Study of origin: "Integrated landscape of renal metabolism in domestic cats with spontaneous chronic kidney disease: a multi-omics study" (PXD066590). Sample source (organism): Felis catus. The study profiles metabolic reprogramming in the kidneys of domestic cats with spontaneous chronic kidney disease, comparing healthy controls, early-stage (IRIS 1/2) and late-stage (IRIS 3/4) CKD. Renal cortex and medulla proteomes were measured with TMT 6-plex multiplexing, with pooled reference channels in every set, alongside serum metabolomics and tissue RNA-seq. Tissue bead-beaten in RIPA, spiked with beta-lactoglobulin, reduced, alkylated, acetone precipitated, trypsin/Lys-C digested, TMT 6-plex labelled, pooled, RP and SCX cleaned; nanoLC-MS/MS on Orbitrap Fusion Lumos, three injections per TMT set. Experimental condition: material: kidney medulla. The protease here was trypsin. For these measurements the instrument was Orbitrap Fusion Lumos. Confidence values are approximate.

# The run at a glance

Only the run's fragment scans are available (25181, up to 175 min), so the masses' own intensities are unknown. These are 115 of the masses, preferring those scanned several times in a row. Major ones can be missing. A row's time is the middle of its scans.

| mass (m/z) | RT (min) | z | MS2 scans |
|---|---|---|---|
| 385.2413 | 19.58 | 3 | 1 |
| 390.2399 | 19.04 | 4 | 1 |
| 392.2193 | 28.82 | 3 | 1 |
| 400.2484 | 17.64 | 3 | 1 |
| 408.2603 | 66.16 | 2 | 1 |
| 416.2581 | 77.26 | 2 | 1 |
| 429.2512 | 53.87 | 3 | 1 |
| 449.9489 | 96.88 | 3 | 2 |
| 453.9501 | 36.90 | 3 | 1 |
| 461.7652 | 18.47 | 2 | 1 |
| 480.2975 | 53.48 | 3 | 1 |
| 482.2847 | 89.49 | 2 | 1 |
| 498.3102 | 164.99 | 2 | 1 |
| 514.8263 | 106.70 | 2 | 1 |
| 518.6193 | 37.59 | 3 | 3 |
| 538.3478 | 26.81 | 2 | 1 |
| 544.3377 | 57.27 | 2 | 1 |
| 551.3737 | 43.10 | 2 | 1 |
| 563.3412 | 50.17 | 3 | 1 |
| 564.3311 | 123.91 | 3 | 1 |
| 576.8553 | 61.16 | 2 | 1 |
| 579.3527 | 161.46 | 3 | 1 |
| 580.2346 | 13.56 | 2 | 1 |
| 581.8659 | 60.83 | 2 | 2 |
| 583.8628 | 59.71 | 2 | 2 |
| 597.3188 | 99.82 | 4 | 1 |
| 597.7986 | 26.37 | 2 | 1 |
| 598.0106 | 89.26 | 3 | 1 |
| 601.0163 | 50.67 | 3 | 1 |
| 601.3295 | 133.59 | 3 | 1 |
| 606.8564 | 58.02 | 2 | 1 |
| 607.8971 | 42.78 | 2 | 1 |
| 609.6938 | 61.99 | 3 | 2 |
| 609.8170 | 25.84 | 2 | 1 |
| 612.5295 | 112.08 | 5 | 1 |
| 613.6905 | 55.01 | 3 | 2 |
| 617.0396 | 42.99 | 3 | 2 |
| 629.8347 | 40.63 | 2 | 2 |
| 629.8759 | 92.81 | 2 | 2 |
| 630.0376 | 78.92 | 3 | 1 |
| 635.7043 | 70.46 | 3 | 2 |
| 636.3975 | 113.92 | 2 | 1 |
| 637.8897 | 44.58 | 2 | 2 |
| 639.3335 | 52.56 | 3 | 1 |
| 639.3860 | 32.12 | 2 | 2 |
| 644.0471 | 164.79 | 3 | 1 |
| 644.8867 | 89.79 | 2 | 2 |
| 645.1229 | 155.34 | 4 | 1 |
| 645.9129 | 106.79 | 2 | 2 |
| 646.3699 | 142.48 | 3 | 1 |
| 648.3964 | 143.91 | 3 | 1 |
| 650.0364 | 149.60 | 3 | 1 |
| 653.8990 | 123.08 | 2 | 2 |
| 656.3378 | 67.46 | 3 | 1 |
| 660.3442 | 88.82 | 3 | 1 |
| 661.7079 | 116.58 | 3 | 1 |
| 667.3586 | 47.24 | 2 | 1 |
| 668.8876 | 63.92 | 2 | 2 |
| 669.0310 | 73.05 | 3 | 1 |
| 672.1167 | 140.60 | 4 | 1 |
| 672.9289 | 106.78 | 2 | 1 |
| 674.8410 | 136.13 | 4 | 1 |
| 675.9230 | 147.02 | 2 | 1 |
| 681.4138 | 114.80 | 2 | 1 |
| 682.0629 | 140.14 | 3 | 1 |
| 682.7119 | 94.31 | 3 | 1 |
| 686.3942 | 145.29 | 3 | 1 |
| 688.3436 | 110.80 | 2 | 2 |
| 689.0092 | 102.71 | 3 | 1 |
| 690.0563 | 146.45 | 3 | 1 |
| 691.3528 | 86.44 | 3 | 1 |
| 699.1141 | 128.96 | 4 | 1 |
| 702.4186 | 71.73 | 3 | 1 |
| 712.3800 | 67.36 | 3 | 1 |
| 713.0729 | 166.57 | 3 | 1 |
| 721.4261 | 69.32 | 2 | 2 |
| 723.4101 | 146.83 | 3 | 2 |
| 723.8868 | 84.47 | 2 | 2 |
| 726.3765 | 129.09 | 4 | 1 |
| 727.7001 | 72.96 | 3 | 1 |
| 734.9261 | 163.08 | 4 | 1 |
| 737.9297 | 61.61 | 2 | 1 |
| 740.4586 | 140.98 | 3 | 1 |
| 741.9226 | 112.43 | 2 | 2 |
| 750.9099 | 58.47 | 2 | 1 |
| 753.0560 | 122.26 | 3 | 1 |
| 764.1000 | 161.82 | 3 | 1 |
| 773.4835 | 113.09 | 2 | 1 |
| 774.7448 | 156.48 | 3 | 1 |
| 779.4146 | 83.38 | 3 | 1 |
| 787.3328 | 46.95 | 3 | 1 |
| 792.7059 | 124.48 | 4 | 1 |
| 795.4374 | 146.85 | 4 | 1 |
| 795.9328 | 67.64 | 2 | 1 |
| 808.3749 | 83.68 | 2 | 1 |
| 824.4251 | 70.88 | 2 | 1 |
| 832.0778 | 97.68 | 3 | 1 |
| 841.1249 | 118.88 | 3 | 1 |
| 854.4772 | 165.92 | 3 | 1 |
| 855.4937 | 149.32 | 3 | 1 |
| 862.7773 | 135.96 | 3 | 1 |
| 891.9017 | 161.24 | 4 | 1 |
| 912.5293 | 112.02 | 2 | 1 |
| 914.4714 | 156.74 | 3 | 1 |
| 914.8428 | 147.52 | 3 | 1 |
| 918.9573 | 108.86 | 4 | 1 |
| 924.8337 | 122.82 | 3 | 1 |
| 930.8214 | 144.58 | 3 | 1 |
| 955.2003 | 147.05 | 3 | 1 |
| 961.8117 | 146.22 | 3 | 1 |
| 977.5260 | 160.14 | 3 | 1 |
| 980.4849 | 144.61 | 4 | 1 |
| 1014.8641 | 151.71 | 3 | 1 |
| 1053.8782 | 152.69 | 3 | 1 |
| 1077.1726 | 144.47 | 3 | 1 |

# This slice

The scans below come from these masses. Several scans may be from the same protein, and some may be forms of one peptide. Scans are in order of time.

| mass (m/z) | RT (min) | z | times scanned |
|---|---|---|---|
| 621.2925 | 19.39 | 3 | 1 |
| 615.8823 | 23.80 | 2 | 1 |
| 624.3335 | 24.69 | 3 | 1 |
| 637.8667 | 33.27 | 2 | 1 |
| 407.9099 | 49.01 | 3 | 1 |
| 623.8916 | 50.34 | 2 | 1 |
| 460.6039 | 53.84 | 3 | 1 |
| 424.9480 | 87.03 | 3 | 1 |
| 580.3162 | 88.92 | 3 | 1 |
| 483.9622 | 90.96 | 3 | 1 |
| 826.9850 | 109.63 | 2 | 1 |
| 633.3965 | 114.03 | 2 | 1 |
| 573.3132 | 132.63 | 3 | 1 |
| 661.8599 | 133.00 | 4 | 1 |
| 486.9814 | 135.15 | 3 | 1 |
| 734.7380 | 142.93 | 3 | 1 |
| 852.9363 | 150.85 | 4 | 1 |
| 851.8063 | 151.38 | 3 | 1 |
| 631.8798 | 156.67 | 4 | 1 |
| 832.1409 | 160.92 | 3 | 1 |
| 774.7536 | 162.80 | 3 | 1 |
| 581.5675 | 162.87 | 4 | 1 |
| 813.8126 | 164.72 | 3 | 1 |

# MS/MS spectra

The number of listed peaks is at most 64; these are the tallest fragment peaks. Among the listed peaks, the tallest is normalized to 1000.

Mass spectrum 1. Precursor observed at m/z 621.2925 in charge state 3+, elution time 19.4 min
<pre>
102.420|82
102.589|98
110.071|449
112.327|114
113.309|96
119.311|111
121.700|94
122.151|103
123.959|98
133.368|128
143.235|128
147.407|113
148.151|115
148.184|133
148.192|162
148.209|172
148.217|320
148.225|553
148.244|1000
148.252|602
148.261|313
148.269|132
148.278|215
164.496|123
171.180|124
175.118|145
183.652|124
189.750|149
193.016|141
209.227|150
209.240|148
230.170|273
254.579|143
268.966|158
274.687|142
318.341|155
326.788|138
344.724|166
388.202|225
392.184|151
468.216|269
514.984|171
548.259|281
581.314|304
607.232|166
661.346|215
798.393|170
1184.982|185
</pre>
Top candidate: [+229.1629]-STYHGC[+57.0215]EHIC[+57.0215]VNR, probability 99%
Ion assignments: 110.071 = Imm-H; 175.118 = y1; 230.170 = cleaved tag; 388.202 = b5^2+; 468.216 = b6^2+; 548.259 = y4; 581.314 = b3; 661.346 = y5; 798.393 = y6

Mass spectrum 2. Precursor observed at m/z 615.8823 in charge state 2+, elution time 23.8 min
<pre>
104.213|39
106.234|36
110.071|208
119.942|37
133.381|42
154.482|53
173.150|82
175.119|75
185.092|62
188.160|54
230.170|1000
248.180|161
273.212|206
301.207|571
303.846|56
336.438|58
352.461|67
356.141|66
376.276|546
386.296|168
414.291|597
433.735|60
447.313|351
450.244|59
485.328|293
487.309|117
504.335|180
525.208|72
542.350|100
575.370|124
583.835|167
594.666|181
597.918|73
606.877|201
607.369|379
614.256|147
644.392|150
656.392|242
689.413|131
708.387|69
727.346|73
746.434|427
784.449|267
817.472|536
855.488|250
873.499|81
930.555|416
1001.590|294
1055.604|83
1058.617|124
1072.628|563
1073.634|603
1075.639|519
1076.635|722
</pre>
Top candidate: [+229.1629]-ALGAGGQAK[+229.1629], probability 50%; or [+229.1629]-LAGAGGQAK[+229.1629], probability 20%; or [+229.1629]-LAAGGGQAK[+229.1629], probability 5%
Ion assignments, assuming the first: 230.170 = cleaved tag; 273.212 = a1; 301.207 = b1; 376.276 = y1; 386.296 = a2; 414.291 = b2; 447.313 = y2; 542.350 = b4; 575.370 = y3; 606.877 = prec-18^2+; 607.369 = prec-17^2+; 656.392 = b6; 689.413 = y5; 784.449 = b7; 817.472 = y7; 855.488 = b8; 930.555 = y8

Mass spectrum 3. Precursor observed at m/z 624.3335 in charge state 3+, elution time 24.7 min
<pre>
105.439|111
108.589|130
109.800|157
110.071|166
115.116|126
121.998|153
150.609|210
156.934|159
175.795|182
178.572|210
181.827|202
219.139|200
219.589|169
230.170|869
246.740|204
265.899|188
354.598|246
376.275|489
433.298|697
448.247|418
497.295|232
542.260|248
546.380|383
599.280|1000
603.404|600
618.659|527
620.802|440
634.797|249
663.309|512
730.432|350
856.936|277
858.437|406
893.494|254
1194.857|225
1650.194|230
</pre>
Top candidate: [+229.1629]-DRGTYTC[+57.0215]NAGIGK[+229.1629], probability 99%
Ion assignments: 230.170 = cleaved tag; 376.275 = y1; 433.298 = y2; 542.260 = b7^2+; 546.380 = y3; 599.280 = b8^2+; 603.404 = y4; 618.659 = prec-17^3+; 634.797 = b9^2+; 663.309 = b10^2+

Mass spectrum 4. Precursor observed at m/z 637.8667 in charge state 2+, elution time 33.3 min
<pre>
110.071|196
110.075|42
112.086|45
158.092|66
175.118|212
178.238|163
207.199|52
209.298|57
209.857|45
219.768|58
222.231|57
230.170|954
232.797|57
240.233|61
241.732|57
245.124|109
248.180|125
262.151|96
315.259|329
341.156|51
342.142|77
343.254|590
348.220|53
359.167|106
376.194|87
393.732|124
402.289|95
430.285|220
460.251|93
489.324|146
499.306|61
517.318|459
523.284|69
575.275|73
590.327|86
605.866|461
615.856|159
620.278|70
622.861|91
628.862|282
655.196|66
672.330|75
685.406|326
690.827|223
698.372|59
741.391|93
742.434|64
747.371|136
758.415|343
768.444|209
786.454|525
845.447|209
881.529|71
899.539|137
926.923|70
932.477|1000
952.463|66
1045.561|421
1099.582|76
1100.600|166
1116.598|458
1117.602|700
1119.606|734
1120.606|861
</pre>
Top candidate: [+229.1629]-LSSPATLNSR, probability 99%
Ion assignments: 112.086 = Imm-R-17; 158.092 = y1-17; 175.118 = y1; 230.170 = cleaved tag; 245.124 = y2-17; 262.151 = y2; 315.259 = a1; 343.254 = b1; 359.167 = y3-17; 376.194 = y3; 402.289 = a2; 430.285 = b2; 489.324 = a3; 499.306 = b3-18; 517.318 = b3; 590.327 = y5; 628.862 = prec-18^2+; 685.406 = b5; 741.391 = y7-17; 758.415 = y7; 768.444 = b6-18; 786.454 = b6; 845.447 = y8; 881.529 = b7-18; 899.539 = b7; 932.477 = y9

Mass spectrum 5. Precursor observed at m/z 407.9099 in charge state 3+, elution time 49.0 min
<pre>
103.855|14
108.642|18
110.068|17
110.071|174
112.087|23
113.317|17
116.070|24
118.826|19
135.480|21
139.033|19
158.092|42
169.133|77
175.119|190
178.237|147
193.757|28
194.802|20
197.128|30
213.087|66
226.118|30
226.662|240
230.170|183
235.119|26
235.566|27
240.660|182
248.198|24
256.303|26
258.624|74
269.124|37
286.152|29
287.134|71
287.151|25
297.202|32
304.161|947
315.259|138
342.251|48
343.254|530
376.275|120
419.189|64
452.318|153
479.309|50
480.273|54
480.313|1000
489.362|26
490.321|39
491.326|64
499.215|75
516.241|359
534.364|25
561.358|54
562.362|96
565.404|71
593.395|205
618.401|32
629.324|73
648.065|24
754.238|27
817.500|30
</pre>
Top candidate: [+229.1629]-LHLLPDER, probability 99%
Ion assignments: 110.071 = Imm-H; 112.087 = Imm-R-17; 158.092 = y1-17; 175.119 = y1; 213.087 = int. PD; 230.170 = cleaved tag; 240.660 = b2^2+; 258.624 = y4^2+; 286.152 = y2-18; 287.134 = y2-17; 297.202 = b3^2+; 304.161 = y2; 315.259 = a1; 343.254 = b1; 419.189 = y3; 452.318 = a2; 480.313 = b2; 499.215 = y4-17; 516.241 = y4; 565.404 = a3; 593.395 = b3; 629.324 = y5

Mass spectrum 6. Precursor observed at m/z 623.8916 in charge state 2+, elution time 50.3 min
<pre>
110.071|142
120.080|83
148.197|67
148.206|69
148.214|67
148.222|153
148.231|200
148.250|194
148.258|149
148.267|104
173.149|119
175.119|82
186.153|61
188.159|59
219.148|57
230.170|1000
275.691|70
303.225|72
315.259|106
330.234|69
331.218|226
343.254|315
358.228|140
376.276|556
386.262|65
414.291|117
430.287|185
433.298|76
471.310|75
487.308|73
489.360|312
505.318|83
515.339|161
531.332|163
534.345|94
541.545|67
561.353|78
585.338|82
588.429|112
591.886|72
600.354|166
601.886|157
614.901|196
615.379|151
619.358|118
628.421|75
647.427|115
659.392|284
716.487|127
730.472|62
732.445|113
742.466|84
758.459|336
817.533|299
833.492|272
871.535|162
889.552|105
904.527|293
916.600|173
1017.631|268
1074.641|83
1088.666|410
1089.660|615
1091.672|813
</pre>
Top candidate: [+229.1629]-LATLNEK[+229.1629], probability 99%
Ion assignments: 230.170 = cleaved tag; 315.259 = a1; 343.254 = b1; 376.276 = y1; 414.291 = b2; 487.308 = y2-18; 505.318 = y2; 515.339 = b3; 615.379 = prec-17^2+; 619.358 = y3; 628.421 = b4; 732.445 = y4; 742.466 = b5; 833.492 = y5; 904.527 = y6

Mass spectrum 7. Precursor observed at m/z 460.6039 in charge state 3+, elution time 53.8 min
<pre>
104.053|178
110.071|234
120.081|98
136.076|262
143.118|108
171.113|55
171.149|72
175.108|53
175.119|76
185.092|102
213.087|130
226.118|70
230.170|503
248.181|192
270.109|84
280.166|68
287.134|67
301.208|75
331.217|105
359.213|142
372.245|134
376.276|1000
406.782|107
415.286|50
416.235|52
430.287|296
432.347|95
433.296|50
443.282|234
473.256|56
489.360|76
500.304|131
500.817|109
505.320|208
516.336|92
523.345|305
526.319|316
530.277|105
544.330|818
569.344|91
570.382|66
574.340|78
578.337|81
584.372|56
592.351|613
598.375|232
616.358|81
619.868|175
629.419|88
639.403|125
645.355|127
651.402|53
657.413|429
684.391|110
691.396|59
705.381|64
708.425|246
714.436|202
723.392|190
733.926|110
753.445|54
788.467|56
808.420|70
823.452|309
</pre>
Top candidate: [+229.1629]-AAATLMSEK[+229.1629], probability 99%
Ion assignments: 104.053 = Imm-M; 230.170 = cleaved tag; 301.208 = b1; 372.245 = b2; 376.276 = y1; 415.286 = a3; 443.282 = b3; 505.320 = y2; 516.336 = a4; 526.319 = b4-18; 544.330 = b4; 574.340 = y3-18; 592.351 = y3; 629.419 = a5; 639.403 = b5-18; 657.413 = b5; 705.381 = y4-18; 723.392 = y4

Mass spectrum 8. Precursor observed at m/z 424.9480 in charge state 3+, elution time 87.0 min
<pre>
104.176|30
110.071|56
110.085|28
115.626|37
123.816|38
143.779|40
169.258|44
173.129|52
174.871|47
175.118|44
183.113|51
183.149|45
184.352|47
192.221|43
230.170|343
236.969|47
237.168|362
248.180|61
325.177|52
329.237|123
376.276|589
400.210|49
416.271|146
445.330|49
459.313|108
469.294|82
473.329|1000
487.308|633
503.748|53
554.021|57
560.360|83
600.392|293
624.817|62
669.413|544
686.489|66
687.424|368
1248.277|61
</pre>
Top candidate: [+229.1629]-VSAISLPK[+229.1629], probability 99%
Ion assignments: 230.170 = cleaved tag; 237.168 = y2^2+; 329.237 = b1; 376.276 = y1; 416.271 = b2; 459.313 = a3; 469.294 = b3-18; 473.329 = y2; 487.308 = b3; 600.392 = b4; 669.413 = b5-18; 687.424 = b5

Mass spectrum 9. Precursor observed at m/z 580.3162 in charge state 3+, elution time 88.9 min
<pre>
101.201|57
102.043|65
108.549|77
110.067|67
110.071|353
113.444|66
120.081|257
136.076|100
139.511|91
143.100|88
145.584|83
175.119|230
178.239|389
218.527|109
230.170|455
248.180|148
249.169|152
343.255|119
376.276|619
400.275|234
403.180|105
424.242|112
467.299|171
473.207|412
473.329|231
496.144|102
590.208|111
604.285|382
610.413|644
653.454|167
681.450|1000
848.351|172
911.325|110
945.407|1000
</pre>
Top candidate: [+229.1629]-LGPLALPEDHYER, probability 99%
Ion assignments: 110.071 = Imm-H; 136.076 = Imm-Y; 175.119 = y1; 230.170 = cleaved tag; 343.255 = b1; 400.275 = b2; 473.207 = y7^2+; 604.285 = y4; 610.413 = b4; 653.454 = a5; 681.450 = b5; 848.351 = y6; 945.407 = y7

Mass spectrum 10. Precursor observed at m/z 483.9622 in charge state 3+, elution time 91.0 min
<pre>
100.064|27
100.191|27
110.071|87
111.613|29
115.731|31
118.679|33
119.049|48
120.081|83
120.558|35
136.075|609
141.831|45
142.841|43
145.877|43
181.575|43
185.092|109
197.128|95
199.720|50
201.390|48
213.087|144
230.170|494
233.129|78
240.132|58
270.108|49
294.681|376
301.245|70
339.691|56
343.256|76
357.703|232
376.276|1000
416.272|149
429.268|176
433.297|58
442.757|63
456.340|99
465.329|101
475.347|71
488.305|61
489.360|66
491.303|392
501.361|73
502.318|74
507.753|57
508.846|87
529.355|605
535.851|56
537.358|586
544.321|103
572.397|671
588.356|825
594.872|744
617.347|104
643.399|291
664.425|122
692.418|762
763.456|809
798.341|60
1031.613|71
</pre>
Top candidate: [+229.1629]-VSIYAVPDK[+229.1629], probability 99%
Ion assignments: 136.075 = Imm-Y; 185.092 = int. PD-28; 197.128 = int. VP; 213.087 = int. PD; 230.170 = cleaved tag; 294.681 = y3^2+; 301.245 = a1; 376.276 = y1; 416.272 = b2; 491.303 = y2; 501.361 = a3; 529.355 = b3; 588.356 = y3; 664.425 = a4; 692.418 = b4; 763.456 = b5

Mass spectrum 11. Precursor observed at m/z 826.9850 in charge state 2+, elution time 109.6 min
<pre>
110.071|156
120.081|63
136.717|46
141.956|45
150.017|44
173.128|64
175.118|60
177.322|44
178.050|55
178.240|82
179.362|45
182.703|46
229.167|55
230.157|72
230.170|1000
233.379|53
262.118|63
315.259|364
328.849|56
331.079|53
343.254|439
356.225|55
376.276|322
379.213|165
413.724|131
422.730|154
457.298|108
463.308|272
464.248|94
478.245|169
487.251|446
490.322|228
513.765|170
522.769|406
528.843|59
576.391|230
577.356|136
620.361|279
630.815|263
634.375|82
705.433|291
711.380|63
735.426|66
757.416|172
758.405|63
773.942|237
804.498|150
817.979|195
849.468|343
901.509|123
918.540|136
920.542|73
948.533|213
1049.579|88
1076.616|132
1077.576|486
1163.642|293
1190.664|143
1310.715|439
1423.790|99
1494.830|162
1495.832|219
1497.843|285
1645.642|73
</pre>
Top candidate: [+229.1629]-IFSGTNVEISK[+229.1629], probability 99%
Ion assignments: 120.081 = Imm-F; 230.170 = cleaved tag; 315.259 = a1; 343.254 = b1; 376.276 = y1; 463.308 = y2; 490.322 = b2; 576.391 = y3; 577.356 = b3; 634.375 = b4; 705.433 = y4; 735.426 = b5; 804.498 = y5; 817.979 = prec-18^2+; 849.468 = b6; 901.509 = y6-17; 918.540 = y6; 920.542 = a7; 948.533 = b7; 1049.579 = a8; 1076.616 = y8; 1077.576 = b8; 1163.642 = y9; 1190.664 = b9; 1310.715 = y10

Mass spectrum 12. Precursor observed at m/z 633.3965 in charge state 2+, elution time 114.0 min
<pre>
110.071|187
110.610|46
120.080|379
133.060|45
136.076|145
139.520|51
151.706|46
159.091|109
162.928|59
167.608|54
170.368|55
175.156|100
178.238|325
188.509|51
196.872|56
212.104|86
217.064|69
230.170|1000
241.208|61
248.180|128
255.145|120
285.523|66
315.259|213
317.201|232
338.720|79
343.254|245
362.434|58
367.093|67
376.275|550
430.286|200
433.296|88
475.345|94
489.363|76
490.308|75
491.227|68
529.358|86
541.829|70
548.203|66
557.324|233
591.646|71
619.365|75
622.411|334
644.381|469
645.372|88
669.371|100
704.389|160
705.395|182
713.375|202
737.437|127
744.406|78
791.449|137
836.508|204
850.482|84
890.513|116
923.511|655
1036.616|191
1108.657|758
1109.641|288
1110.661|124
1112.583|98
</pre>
Top candidate: [+229.1629]-SIVDFVK[+229.1629], probability 99%
Ion assignments: 120.080 = Imm-F; 230.170 = cleaved tag; 317.201 = b1; 376.275 = y1; 430.286 = b2; 475.345 = y2; 529.358 = b3; 622.411 = y3; 644.381 = b4; 737.437 = y4; 791.449 = b5; 836.508 = y5; 890.513 = b6

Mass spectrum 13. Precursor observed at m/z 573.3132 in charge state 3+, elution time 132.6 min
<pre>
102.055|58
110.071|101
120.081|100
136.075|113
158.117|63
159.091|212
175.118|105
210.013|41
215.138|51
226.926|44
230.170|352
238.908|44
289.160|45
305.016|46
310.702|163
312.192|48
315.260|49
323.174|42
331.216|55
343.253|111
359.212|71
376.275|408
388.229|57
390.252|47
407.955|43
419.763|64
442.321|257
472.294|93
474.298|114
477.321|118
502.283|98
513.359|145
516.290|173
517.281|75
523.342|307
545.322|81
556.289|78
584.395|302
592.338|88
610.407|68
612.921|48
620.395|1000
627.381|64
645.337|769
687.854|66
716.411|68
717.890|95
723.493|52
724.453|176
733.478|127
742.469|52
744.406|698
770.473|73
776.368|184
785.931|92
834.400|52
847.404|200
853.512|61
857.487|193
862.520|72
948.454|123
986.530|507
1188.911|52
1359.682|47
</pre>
Top candidate: [+229.1629]-IVAAWTAMEQVNR, probability 99%
Ion assignments: 102.055 = Imm-E; 159.091 = Imm-W; 175.118 = y1; 230.170 = cleaved tag; 289.160 = y2; 315.260 = a1; 343.253 = b1; 388.229 = y3; 442.321 = b2; 513.359 = b3; 516.290 = y4; 584.395 = b4; 770.473 = b5; 776.368 = y6; 847.404 = y7; 853.512 = b6-18; 948.454 = y8

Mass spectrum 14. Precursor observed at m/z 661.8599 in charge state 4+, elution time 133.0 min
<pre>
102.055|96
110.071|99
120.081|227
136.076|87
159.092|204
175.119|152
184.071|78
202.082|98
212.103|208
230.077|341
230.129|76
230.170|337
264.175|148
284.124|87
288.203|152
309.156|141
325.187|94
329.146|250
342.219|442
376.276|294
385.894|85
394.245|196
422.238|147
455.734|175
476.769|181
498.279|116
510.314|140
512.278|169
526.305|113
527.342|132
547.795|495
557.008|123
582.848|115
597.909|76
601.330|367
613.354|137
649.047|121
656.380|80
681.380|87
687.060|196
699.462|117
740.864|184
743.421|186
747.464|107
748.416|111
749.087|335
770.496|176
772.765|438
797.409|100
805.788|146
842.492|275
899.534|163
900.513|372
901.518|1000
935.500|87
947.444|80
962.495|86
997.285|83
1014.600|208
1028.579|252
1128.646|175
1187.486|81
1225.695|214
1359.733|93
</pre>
Top candidate: NDVAWNFEK[+229.1629]FLVGPDGVPVRR, probability 99%
Ion assignments: 102.055 = Imm-E; 120.081 = Imm-F; 159.092 = Imm-W; 175.119 = y1; 202.082 = a2; 230.077 = b2; 230.170 = cleaved tag; 264.175 = y4^2+; 329.146 = b3; 342.219 = y6^2+; 476.769 = y9^2+; 510.314 = y4-17; 526.305 = y10^2+; 527.342 = y4; 557.008 = y13^3+; 582.848 = y11^2+; 649.047 = y15^3+; 656.380 = y12^2+; 687.060 = y16^3+; 747.464 = int. EK[+229.1629]FL; 748.416 = int. NFEK[+229.1629]; 749.087 = y17^3+; 772.765 = y18^3+; 805.788 = y19^3+; 899.534 = y14^2+; 935.500 = y9-17

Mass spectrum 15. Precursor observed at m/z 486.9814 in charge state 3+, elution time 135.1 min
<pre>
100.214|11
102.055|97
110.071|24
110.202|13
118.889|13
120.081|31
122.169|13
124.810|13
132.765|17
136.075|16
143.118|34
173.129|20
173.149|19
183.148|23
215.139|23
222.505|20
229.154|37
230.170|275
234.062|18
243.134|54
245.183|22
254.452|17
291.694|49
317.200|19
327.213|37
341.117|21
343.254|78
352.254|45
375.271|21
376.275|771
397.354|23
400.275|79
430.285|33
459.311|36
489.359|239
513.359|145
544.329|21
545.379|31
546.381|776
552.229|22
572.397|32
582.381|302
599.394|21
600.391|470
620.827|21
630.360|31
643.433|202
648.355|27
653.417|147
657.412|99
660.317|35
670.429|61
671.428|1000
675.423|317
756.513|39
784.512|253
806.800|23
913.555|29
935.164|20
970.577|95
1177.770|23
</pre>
Top candidate: [+229.1629]-LGLSALEGLK[+229.1629], probability 99%
Ion assignments: 102.055 = Imm-E; 215.139 = int. LE-28; 230.170 = cleaved tag; 243.134 = int. LE; 245.183 = y2^2+; 343.254 = b1; 376.275 = y1; 400.275 = b2; 489.359 = y2; 513.359 = b3; 546.381 = y3; 572.397 = a4; 582.381 = b4-18; 600.391 = b4; 643.433 = a5; 653.417 = b5-18; 657.412 = y4-18; 671.428 = b5; 675.423 = y4; 756.513 = a6; 784.512 = b6; 913.555 = b7; 970.577 = b8

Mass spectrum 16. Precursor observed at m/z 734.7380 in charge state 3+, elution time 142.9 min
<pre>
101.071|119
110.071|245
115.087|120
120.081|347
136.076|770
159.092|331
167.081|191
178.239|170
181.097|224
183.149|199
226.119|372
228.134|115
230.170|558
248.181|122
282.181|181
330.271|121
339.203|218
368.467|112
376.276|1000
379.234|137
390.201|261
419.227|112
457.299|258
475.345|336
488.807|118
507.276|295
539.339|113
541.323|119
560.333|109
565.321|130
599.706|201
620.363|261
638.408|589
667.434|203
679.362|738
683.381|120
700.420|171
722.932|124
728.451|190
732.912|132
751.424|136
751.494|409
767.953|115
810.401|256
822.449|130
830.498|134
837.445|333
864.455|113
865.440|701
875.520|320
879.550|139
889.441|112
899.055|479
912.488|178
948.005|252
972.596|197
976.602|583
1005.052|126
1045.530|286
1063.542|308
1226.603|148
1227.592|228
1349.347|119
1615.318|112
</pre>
Top candidate: [+229.1629]-TFSNWPTYPQLYVK[+229.1629], probability 99%
Ion assignments: 101.071 = Imm-Q; 120.081 = Imm-F; 136.076 = Imm-Y; 159.092 = Imm-W; 226.119 = int. PQ; 230.170 = cleaved tag; 339.203 = int. PQL; 376.276 = y1; 475.345 = y2; 488.807 = y6^2+; 565.321 = b3; 638.408 = y3; 679.362 = b4; 751.494 = y4; 837.445 = a5; 865.440 = b5; 879.550 = y5; 976.602 = y6; 1045.530 = b7-18; 1063.542 = b7; 1226.603 = b8

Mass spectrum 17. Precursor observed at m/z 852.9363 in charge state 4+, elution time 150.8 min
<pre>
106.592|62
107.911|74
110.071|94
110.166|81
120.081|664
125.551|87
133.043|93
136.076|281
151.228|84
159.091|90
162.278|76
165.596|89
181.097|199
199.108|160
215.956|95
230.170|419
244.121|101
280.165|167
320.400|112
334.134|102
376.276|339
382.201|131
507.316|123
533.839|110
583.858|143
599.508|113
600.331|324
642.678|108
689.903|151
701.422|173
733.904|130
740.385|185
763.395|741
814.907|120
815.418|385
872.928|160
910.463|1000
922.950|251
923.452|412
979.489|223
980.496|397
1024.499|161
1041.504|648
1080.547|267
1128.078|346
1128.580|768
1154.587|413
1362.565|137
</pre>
Top candidate: [+229.1629]-NQAGYFMLPTVITDIK[+229.1629]DESC[+57.0215]C[+57.0215]MK[+229.1629], probability 90%
Ion assignments: 120.081 = Imm-F; 133.043 = Imm-C(cam); 136.076 = Imm-Y; 181.097 = int. PT-18; 199.108 = int. PT; 230.170 = cleaved tag; 376.276 = y1; 507.316 = y2; 600.331 = b4; 763.395 = b5; 814.907 = y9^2+; 910.463 = b6; 922.950 = y11^2+; 923.452 = y11^2+ isotope; 979.489 = y12^2+; 1041.504 = b7; 1128.078 = y15^2+; 1128.580 = y15^2+ isotope; 1154.587 = b8

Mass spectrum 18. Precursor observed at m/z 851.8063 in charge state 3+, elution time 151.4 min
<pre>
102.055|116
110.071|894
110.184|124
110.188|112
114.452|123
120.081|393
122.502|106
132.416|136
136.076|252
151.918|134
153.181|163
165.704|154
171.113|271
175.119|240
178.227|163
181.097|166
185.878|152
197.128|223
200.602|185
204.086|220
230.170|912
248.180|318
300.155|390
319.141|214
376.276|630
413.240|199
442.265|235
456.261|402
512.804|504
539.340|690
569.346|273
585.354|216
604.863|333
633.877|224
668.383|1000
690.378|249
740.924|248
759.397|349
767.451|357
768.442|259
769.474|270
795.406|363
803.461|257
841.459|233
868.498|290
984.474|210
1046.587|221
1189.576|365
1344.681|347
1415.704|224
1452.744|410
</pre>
Top candidate: [+229.1629]-RPGLEELLAGVDSNLAELEAAR isolated at M+1, probability 65%
Ion assignments: 102.055 = Imm-E; 175.119 = y1; 230.170 = cleaved tag; 456.261 = b6^2+; 512.804 = b7^2+; 569.346 = b8^2+; 604.863 = b9^2+; 759.397 = y7; 1344.681 = y13; 1415.704 = y14

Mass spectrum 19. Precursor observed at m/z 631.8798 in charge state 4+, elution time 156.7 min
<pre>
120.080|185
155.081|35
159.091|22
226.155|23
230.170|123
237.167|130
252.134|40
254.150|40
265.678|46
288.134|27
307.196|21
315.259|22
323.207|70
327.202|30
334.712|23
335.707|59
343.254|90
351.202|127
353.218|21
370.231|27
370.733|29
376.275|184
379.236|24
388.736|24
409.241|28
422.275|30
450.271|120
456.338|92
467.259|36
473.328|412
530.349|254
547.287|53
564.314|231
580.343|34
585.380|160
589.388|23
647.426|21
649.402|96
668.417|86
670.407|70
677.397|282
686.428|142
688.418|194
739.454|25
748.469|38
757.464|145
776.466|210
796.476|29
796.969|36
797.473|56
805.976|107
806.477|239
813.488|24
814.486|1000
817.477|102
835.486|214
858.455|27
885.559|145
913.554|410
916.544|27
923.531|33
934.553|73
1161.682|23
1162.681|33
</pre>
Top candidate: [+229.1629]-LLETAGVPPGVVNIVFGTGPK[+229.1629] isolated at M+1, probability 99%
Ion assignments: 120.080 = Imm-F; 155.081 = int. PG; 230.170 = cleaved tag; 237.167 = y2^2+; 252.134 = int. PPG; 254.150 = int. GVP; 265.678 = y3^2+; 307.196 = y4-18^2+; 315.259 = a1; 327.202 = int. VNI; 335.707 = y5-18^2+; 343.254 = b1; 351.202 = int. GVPP; 353.218 = int. PGVV; 376.275 = y1; 409.241 = y6-18^2+; 450.271 = int. PPGVV; 456.338 = b2; 467.259 = int. PGVVN; 473.328 = y2; 530.349 = y3; 564.314 = int. PPGVVN; 580.343 = int. PGVVNI; 585.380 = b3; 668.417 = b4-18; 670.407 = y5-18; 686.428 = b4; 688.418 = y5; 739.454 = b5-18; 757.464 = b5; 796.476 = b6-18; 796.969 = y14-18^2+; 797.473 = y14-18^2+ isotope; 805.976 = y14^2+; 806.477 = y14^2+ isotope; 814.486 = b6; 817.477 = y6-18; 835.486 = y6; 885.559 = a7; 913.554 = b7; 916.544 = y7-18; 934.553 = y7; 1161.682 = y9; 1162.681 = y9 isotope

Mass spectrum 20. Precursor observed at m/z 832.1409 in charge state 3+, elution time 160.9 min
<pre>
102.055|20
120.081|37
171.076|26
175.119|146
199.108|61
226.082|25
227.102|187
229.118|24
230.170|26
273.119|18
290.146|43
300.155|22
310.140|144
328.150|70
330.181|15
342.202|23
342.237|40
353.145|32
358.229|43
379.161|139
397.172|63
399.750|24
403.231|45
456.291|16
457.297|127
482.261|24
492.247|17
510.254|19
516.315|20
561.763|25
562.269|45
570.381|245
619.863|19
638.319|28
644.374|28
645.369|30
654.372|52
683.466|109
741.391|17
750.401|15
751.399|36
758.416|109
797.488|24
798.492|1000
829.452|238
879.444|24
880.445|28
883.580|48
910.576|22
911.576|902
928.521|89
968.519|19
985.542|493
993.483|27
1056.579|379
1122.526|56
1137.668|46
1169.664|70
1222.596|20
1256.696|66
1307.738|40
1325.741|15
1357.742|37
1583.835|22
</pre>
Top candidate: [+229.1629]-GAVLLDLPETSLAGVANQLLDR, probability 99%
Ion assignments: 102.055 = Imm-E; 175.119 = y1; 199.108 = int. PE-28; 227.102 = int. PE; 229.118 = int. LD; 230.170 = cleaved tag; 273.119 = y2-17; 290.146 = y2; 310.140 = int. PET-18; 328.150 = int. PET; 342.202 = int. LLD; 358.229 = b2; 403.231 = y3; 457.297 = b3; 516.315 = y4; 570.381 = b4; 644.374 = y5; 683.466 = b5; 741.391 = y6-17; 758.416 = y6; 798.492 = b6; 829.452 = y7; 883.580 = a7; 911.576 = b7; 928.521 = y8; 968.519 = y9-17; 985.542 = y9; 1056.579 = y10; 1137.668 = b9; 1169.664 = y11; 1256.696 = y12; 1307.738 = b11-18; 1325.741 = b11; 1357.742 = y13; 1583.835 = y15

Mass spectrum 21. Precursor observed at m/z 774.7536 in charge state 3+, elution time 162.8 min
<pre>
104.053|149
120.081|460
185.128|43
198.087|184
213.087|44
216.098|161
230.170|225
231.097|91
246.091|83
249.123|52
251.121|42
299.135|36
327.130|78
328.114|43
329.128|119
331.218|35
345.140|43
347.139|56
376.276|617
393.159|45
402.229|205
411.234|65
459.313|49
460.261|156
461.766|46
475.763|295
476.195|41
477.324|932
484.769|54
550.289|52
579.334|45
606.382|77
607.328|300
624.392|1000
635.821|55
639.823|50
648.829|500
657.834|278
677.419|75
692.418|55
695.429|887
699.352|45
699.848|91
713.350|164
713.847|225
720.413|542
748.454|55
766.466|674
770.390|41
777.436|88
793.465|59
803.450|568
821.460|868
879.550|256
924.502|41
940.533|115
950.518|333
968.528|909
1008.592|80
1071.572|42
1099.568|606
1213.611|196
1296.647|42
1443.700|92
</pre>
Top candidate: [+229.1629]-TEFLTFMNTELAAFTK[+229.1629], probability 99%
Ion assignments: 104.053 = Imm-M; 120.081 = Imm-F; 185.128 = int. LA; 198.087 = int. NT-18; 213.087 = int. TE-18; 216.098 = int. NT; 230.170 = cleaved tag; 231.097 = int. TE; 246.091 = int. MN; 249.123 = int. TF; 327.130 = int. NTE-18; 329.128 = int. MNT-18; 331.218 = b1; 345.140 = int. NTE; 347.139 = int. MNT; 376.276 = y1; 393.159 = int. FMN; 459.313 = y2-18; 460.261 = b2; 477.324 = y2; 579.334 = a3; 606.382 = y3-18; 607.328 = b3; 624.392 = y3; 677.419 = y4-18; 692.418 = a4; 695.429 = y4; 720.413 = b4; 748.454 = y5-18; 766.466 = y5; 793.465 = a5; 803.450 = b5-18; 821.460 = b5; 879.550 = y6; 940.533 = a6; 950.518 = b6-18; 968.528 = b6; 1008.592 = y7; 1071.572 = a7; 1099.568 = b7; 1213.611 = b8; 1296.647 = b9-18; 1443.700 = b10

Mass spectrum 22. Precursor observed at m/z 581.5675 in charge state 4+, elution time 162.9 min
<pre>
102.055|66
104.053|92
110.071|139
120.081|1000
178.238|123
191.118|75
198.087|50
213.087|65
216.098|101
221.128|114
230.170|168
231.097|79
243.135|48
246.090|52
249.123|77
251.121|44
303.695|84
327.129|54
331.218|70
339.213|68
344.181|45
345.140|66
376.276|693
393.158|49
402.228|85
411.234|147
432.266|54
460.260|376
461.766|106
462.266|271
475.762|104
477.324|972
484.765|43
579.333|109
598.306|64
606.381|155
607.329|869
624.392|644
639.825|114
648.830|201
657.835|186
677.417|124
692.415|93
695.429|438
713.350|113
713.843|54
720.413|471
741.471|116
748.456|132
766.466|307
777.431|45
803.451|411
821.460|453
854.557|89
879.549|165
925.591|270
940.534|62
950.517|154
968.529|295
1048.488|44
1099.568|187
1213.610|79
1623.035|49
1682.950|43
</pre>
Top candidate: [+229.1629]-TEFLTFMNTELAAFTK[+229.1629] isolated at M+1, probability 99%
Ion assignments: 102.055 = Imm-E; 104.053 = Imm-M; 120.081 = Imm-F; 198.087 = int. NT-18; 213.087 = int. TE-18; 216.098 = int. NT; 221.128 = int. TF-28; 230.170 = cleaved tag; 231.097 = int. TE; 243.135 = int. EL; 246.090 = int. MN; 249.123 = int. TF; 303.695 = y3-18^2+; 327.129 = int. NTE-18; 331.218 = b1; 339.213 = y4-18^2+; 344.181 = int. TEL; 345.140 = int. NTE; 376.276 = y1; 393.158 = int. FMN; 432.266 = a2; 460.260 = b2; 477.324 = y2; 579.333 = a3; 606.381 = y3-18; 607.329 = b3; 624.392 = y3; 677.417 = y4-18; 692.415 = a4; 695.429 = y4; 720.413 = b4; 748.456 = y5-18; 766.466 = y5; 803.451 = b5-18; 821.460 = b5; 879.549 = y6; 940.534 = a6; 950.517 = b6-18; 968.529 = b6; 1099.568 = b7; 1213.610 = b8

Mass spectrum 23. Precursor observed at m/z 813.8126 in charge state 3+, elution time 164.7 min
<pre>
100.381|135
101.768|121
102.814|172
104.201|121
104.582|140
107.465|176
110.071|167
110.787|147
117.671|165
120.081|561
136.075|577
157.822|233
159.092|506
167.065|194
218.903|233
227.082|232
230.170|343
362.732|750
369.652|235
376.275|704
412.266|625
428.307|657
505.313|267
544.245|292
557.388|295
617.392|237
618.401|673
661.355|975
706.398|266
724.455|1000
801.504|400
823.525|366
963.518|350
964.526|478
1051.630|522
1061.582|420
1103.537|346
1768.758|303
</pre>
Top candidate: [+229.1629]-VVPQAVLDLLTWQELEK[+229.1629], probability 99%
Ion assignments: 159.092 = Imm-W; 230.170 = cleaved tag; 376.275 = y1; 428.307 = b2; 505.313 = y2; 618.401 = y3; 724.455 = b5; 823.525 = b6; 1051.630 = b8; 1061.582 = y6

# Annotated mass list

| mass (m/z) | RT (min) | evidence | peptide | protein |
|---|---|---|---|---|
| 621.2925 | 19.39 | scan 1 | [+229.1629]-STYHGC[+57.0215]EHIC[+57.0215]VNR | MATN2 |
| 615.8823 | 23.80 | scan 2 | [+229.1629]-ALGAGGQAK[+229.1629] (only a guess) | - |
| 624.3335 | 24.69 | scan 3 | [+229.1629]-DRGTYTC[+57.0215]NAGIGK[+229.1629] | PECAM1 |
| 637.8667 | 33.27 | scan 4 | [+229.1629]-LSSPATLNSR | trypsin (A0ABI7Z157) |
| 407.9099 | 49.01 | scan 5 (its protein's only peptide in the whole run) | [+229.1629]-LHLLPDER | C2 domain-containing protein (A0ABI7WNX7) (rests on one peptide) |
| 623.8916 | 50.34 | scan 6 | [+229.1629]-LATLNEK[+229.1629] | BRK1 |
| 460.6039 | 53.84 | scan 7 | [+229.1629]-AAATLMSEK[+229.1629] | SLC4A1 |
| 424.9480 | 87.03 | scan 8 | [+229.1629]-VSAISLPK[+229.1629] | trypsin (A0ABI7Z157) |
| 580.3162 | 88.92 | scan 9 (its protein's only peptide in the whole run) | [+229.1629]-LGPLALPEDHYER | PCDH1 (rests on one peptide) |
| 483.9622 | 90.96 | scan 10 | [+229.1629]-VSIYAVPDK[+229.1629] | ERAP1 |
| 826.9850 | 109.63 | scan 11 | [+229.1629]-IFSGTNVEISK[+229.1629] | PECAM1 |
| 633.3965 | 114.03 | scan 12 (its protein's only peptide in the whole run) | [+229.1629]-SIVDFVK[+229.1629] | CPA1 (rests on one peptide) |
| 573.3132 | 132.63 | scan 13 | [+229.1629]-IVAAWTAMEQVNR | PHYH |
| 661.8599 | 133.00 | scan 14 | NDVAWNFEK[+229.1629]FLVGPDGVPVRR | GPX1 |
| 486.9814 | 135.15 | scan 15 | [+229.1629]-LGLSALEGLK[+229.1629] | TPD52L2 |
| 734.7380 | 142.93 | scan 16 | [+229.1629]-TFSNWPTYPQLYVK[+229.1629] | GLRX3 |
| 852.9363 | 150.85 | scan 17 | [+229.1629]-NQAGYFMLPTVITDIK[+229.1629]DESC[+57.0215]C[+57.0215]MK[+229.1629] | ALDH8A1 |
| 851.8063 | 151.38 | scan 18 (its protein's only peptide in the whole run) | [+229.1629]-RPGLEELLAGVDSNLAELEAAR isolated at M+1 (uncertain) | TRIM56, if the peptide is right (rests on one peptide) |
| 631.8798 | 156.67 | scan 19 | [+229.1629]-LLETAGVPPGVVNIVFGTGPK[+229.1629] isolated at M+1 | ALDH8A1 |
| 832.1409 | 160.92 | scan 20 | [+229.1629]-GAVLLDLPETSLAGVANQLLDR | SLC4A1 |
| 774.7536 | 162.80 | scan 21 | [+229.1629]-TEFLTFMNTELAAFTK[+229.1629] | S100A11 |
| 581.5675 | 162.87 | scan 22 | [+229.1629]-TEFLTFMNTELAAFTK[+229.1629] isolated at M+1 | S100A11 |
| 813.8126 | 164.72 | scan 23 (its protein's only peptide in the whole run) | [+229.1629]-VVPQAVLDLLTWQELEK[+229.1629] | HECTD3 (rests on one peptide) |

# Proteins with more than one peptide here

- Scans 3 and 11: 2 peptides of Platelet endothelial cell adhesion molecule (PECAM1, A0ABI7ZV61). These scans cover residues 210-220 and 380-392 of its 764 residues.
- Scans 4 and 8: 2 peptides of trypsin (LOC101085453, A0ABI7Z157). These scans cover residues 113-130 of its 246 residues.
- Scans 7 and 20: 2 peptides of Anion exchange protein (SLC4A1, A0ABI7ZBZ1). These scans cover residues 153-174 and 328-336 of its 960 residues.
- Scans 17 and 19: 2 peptides of Aldehyde dehydrogenase domain-containing protein (ALDH8A1, A0ABI7X8L8). These scans cover residues 224-244 and 398-420 of its 518 residues.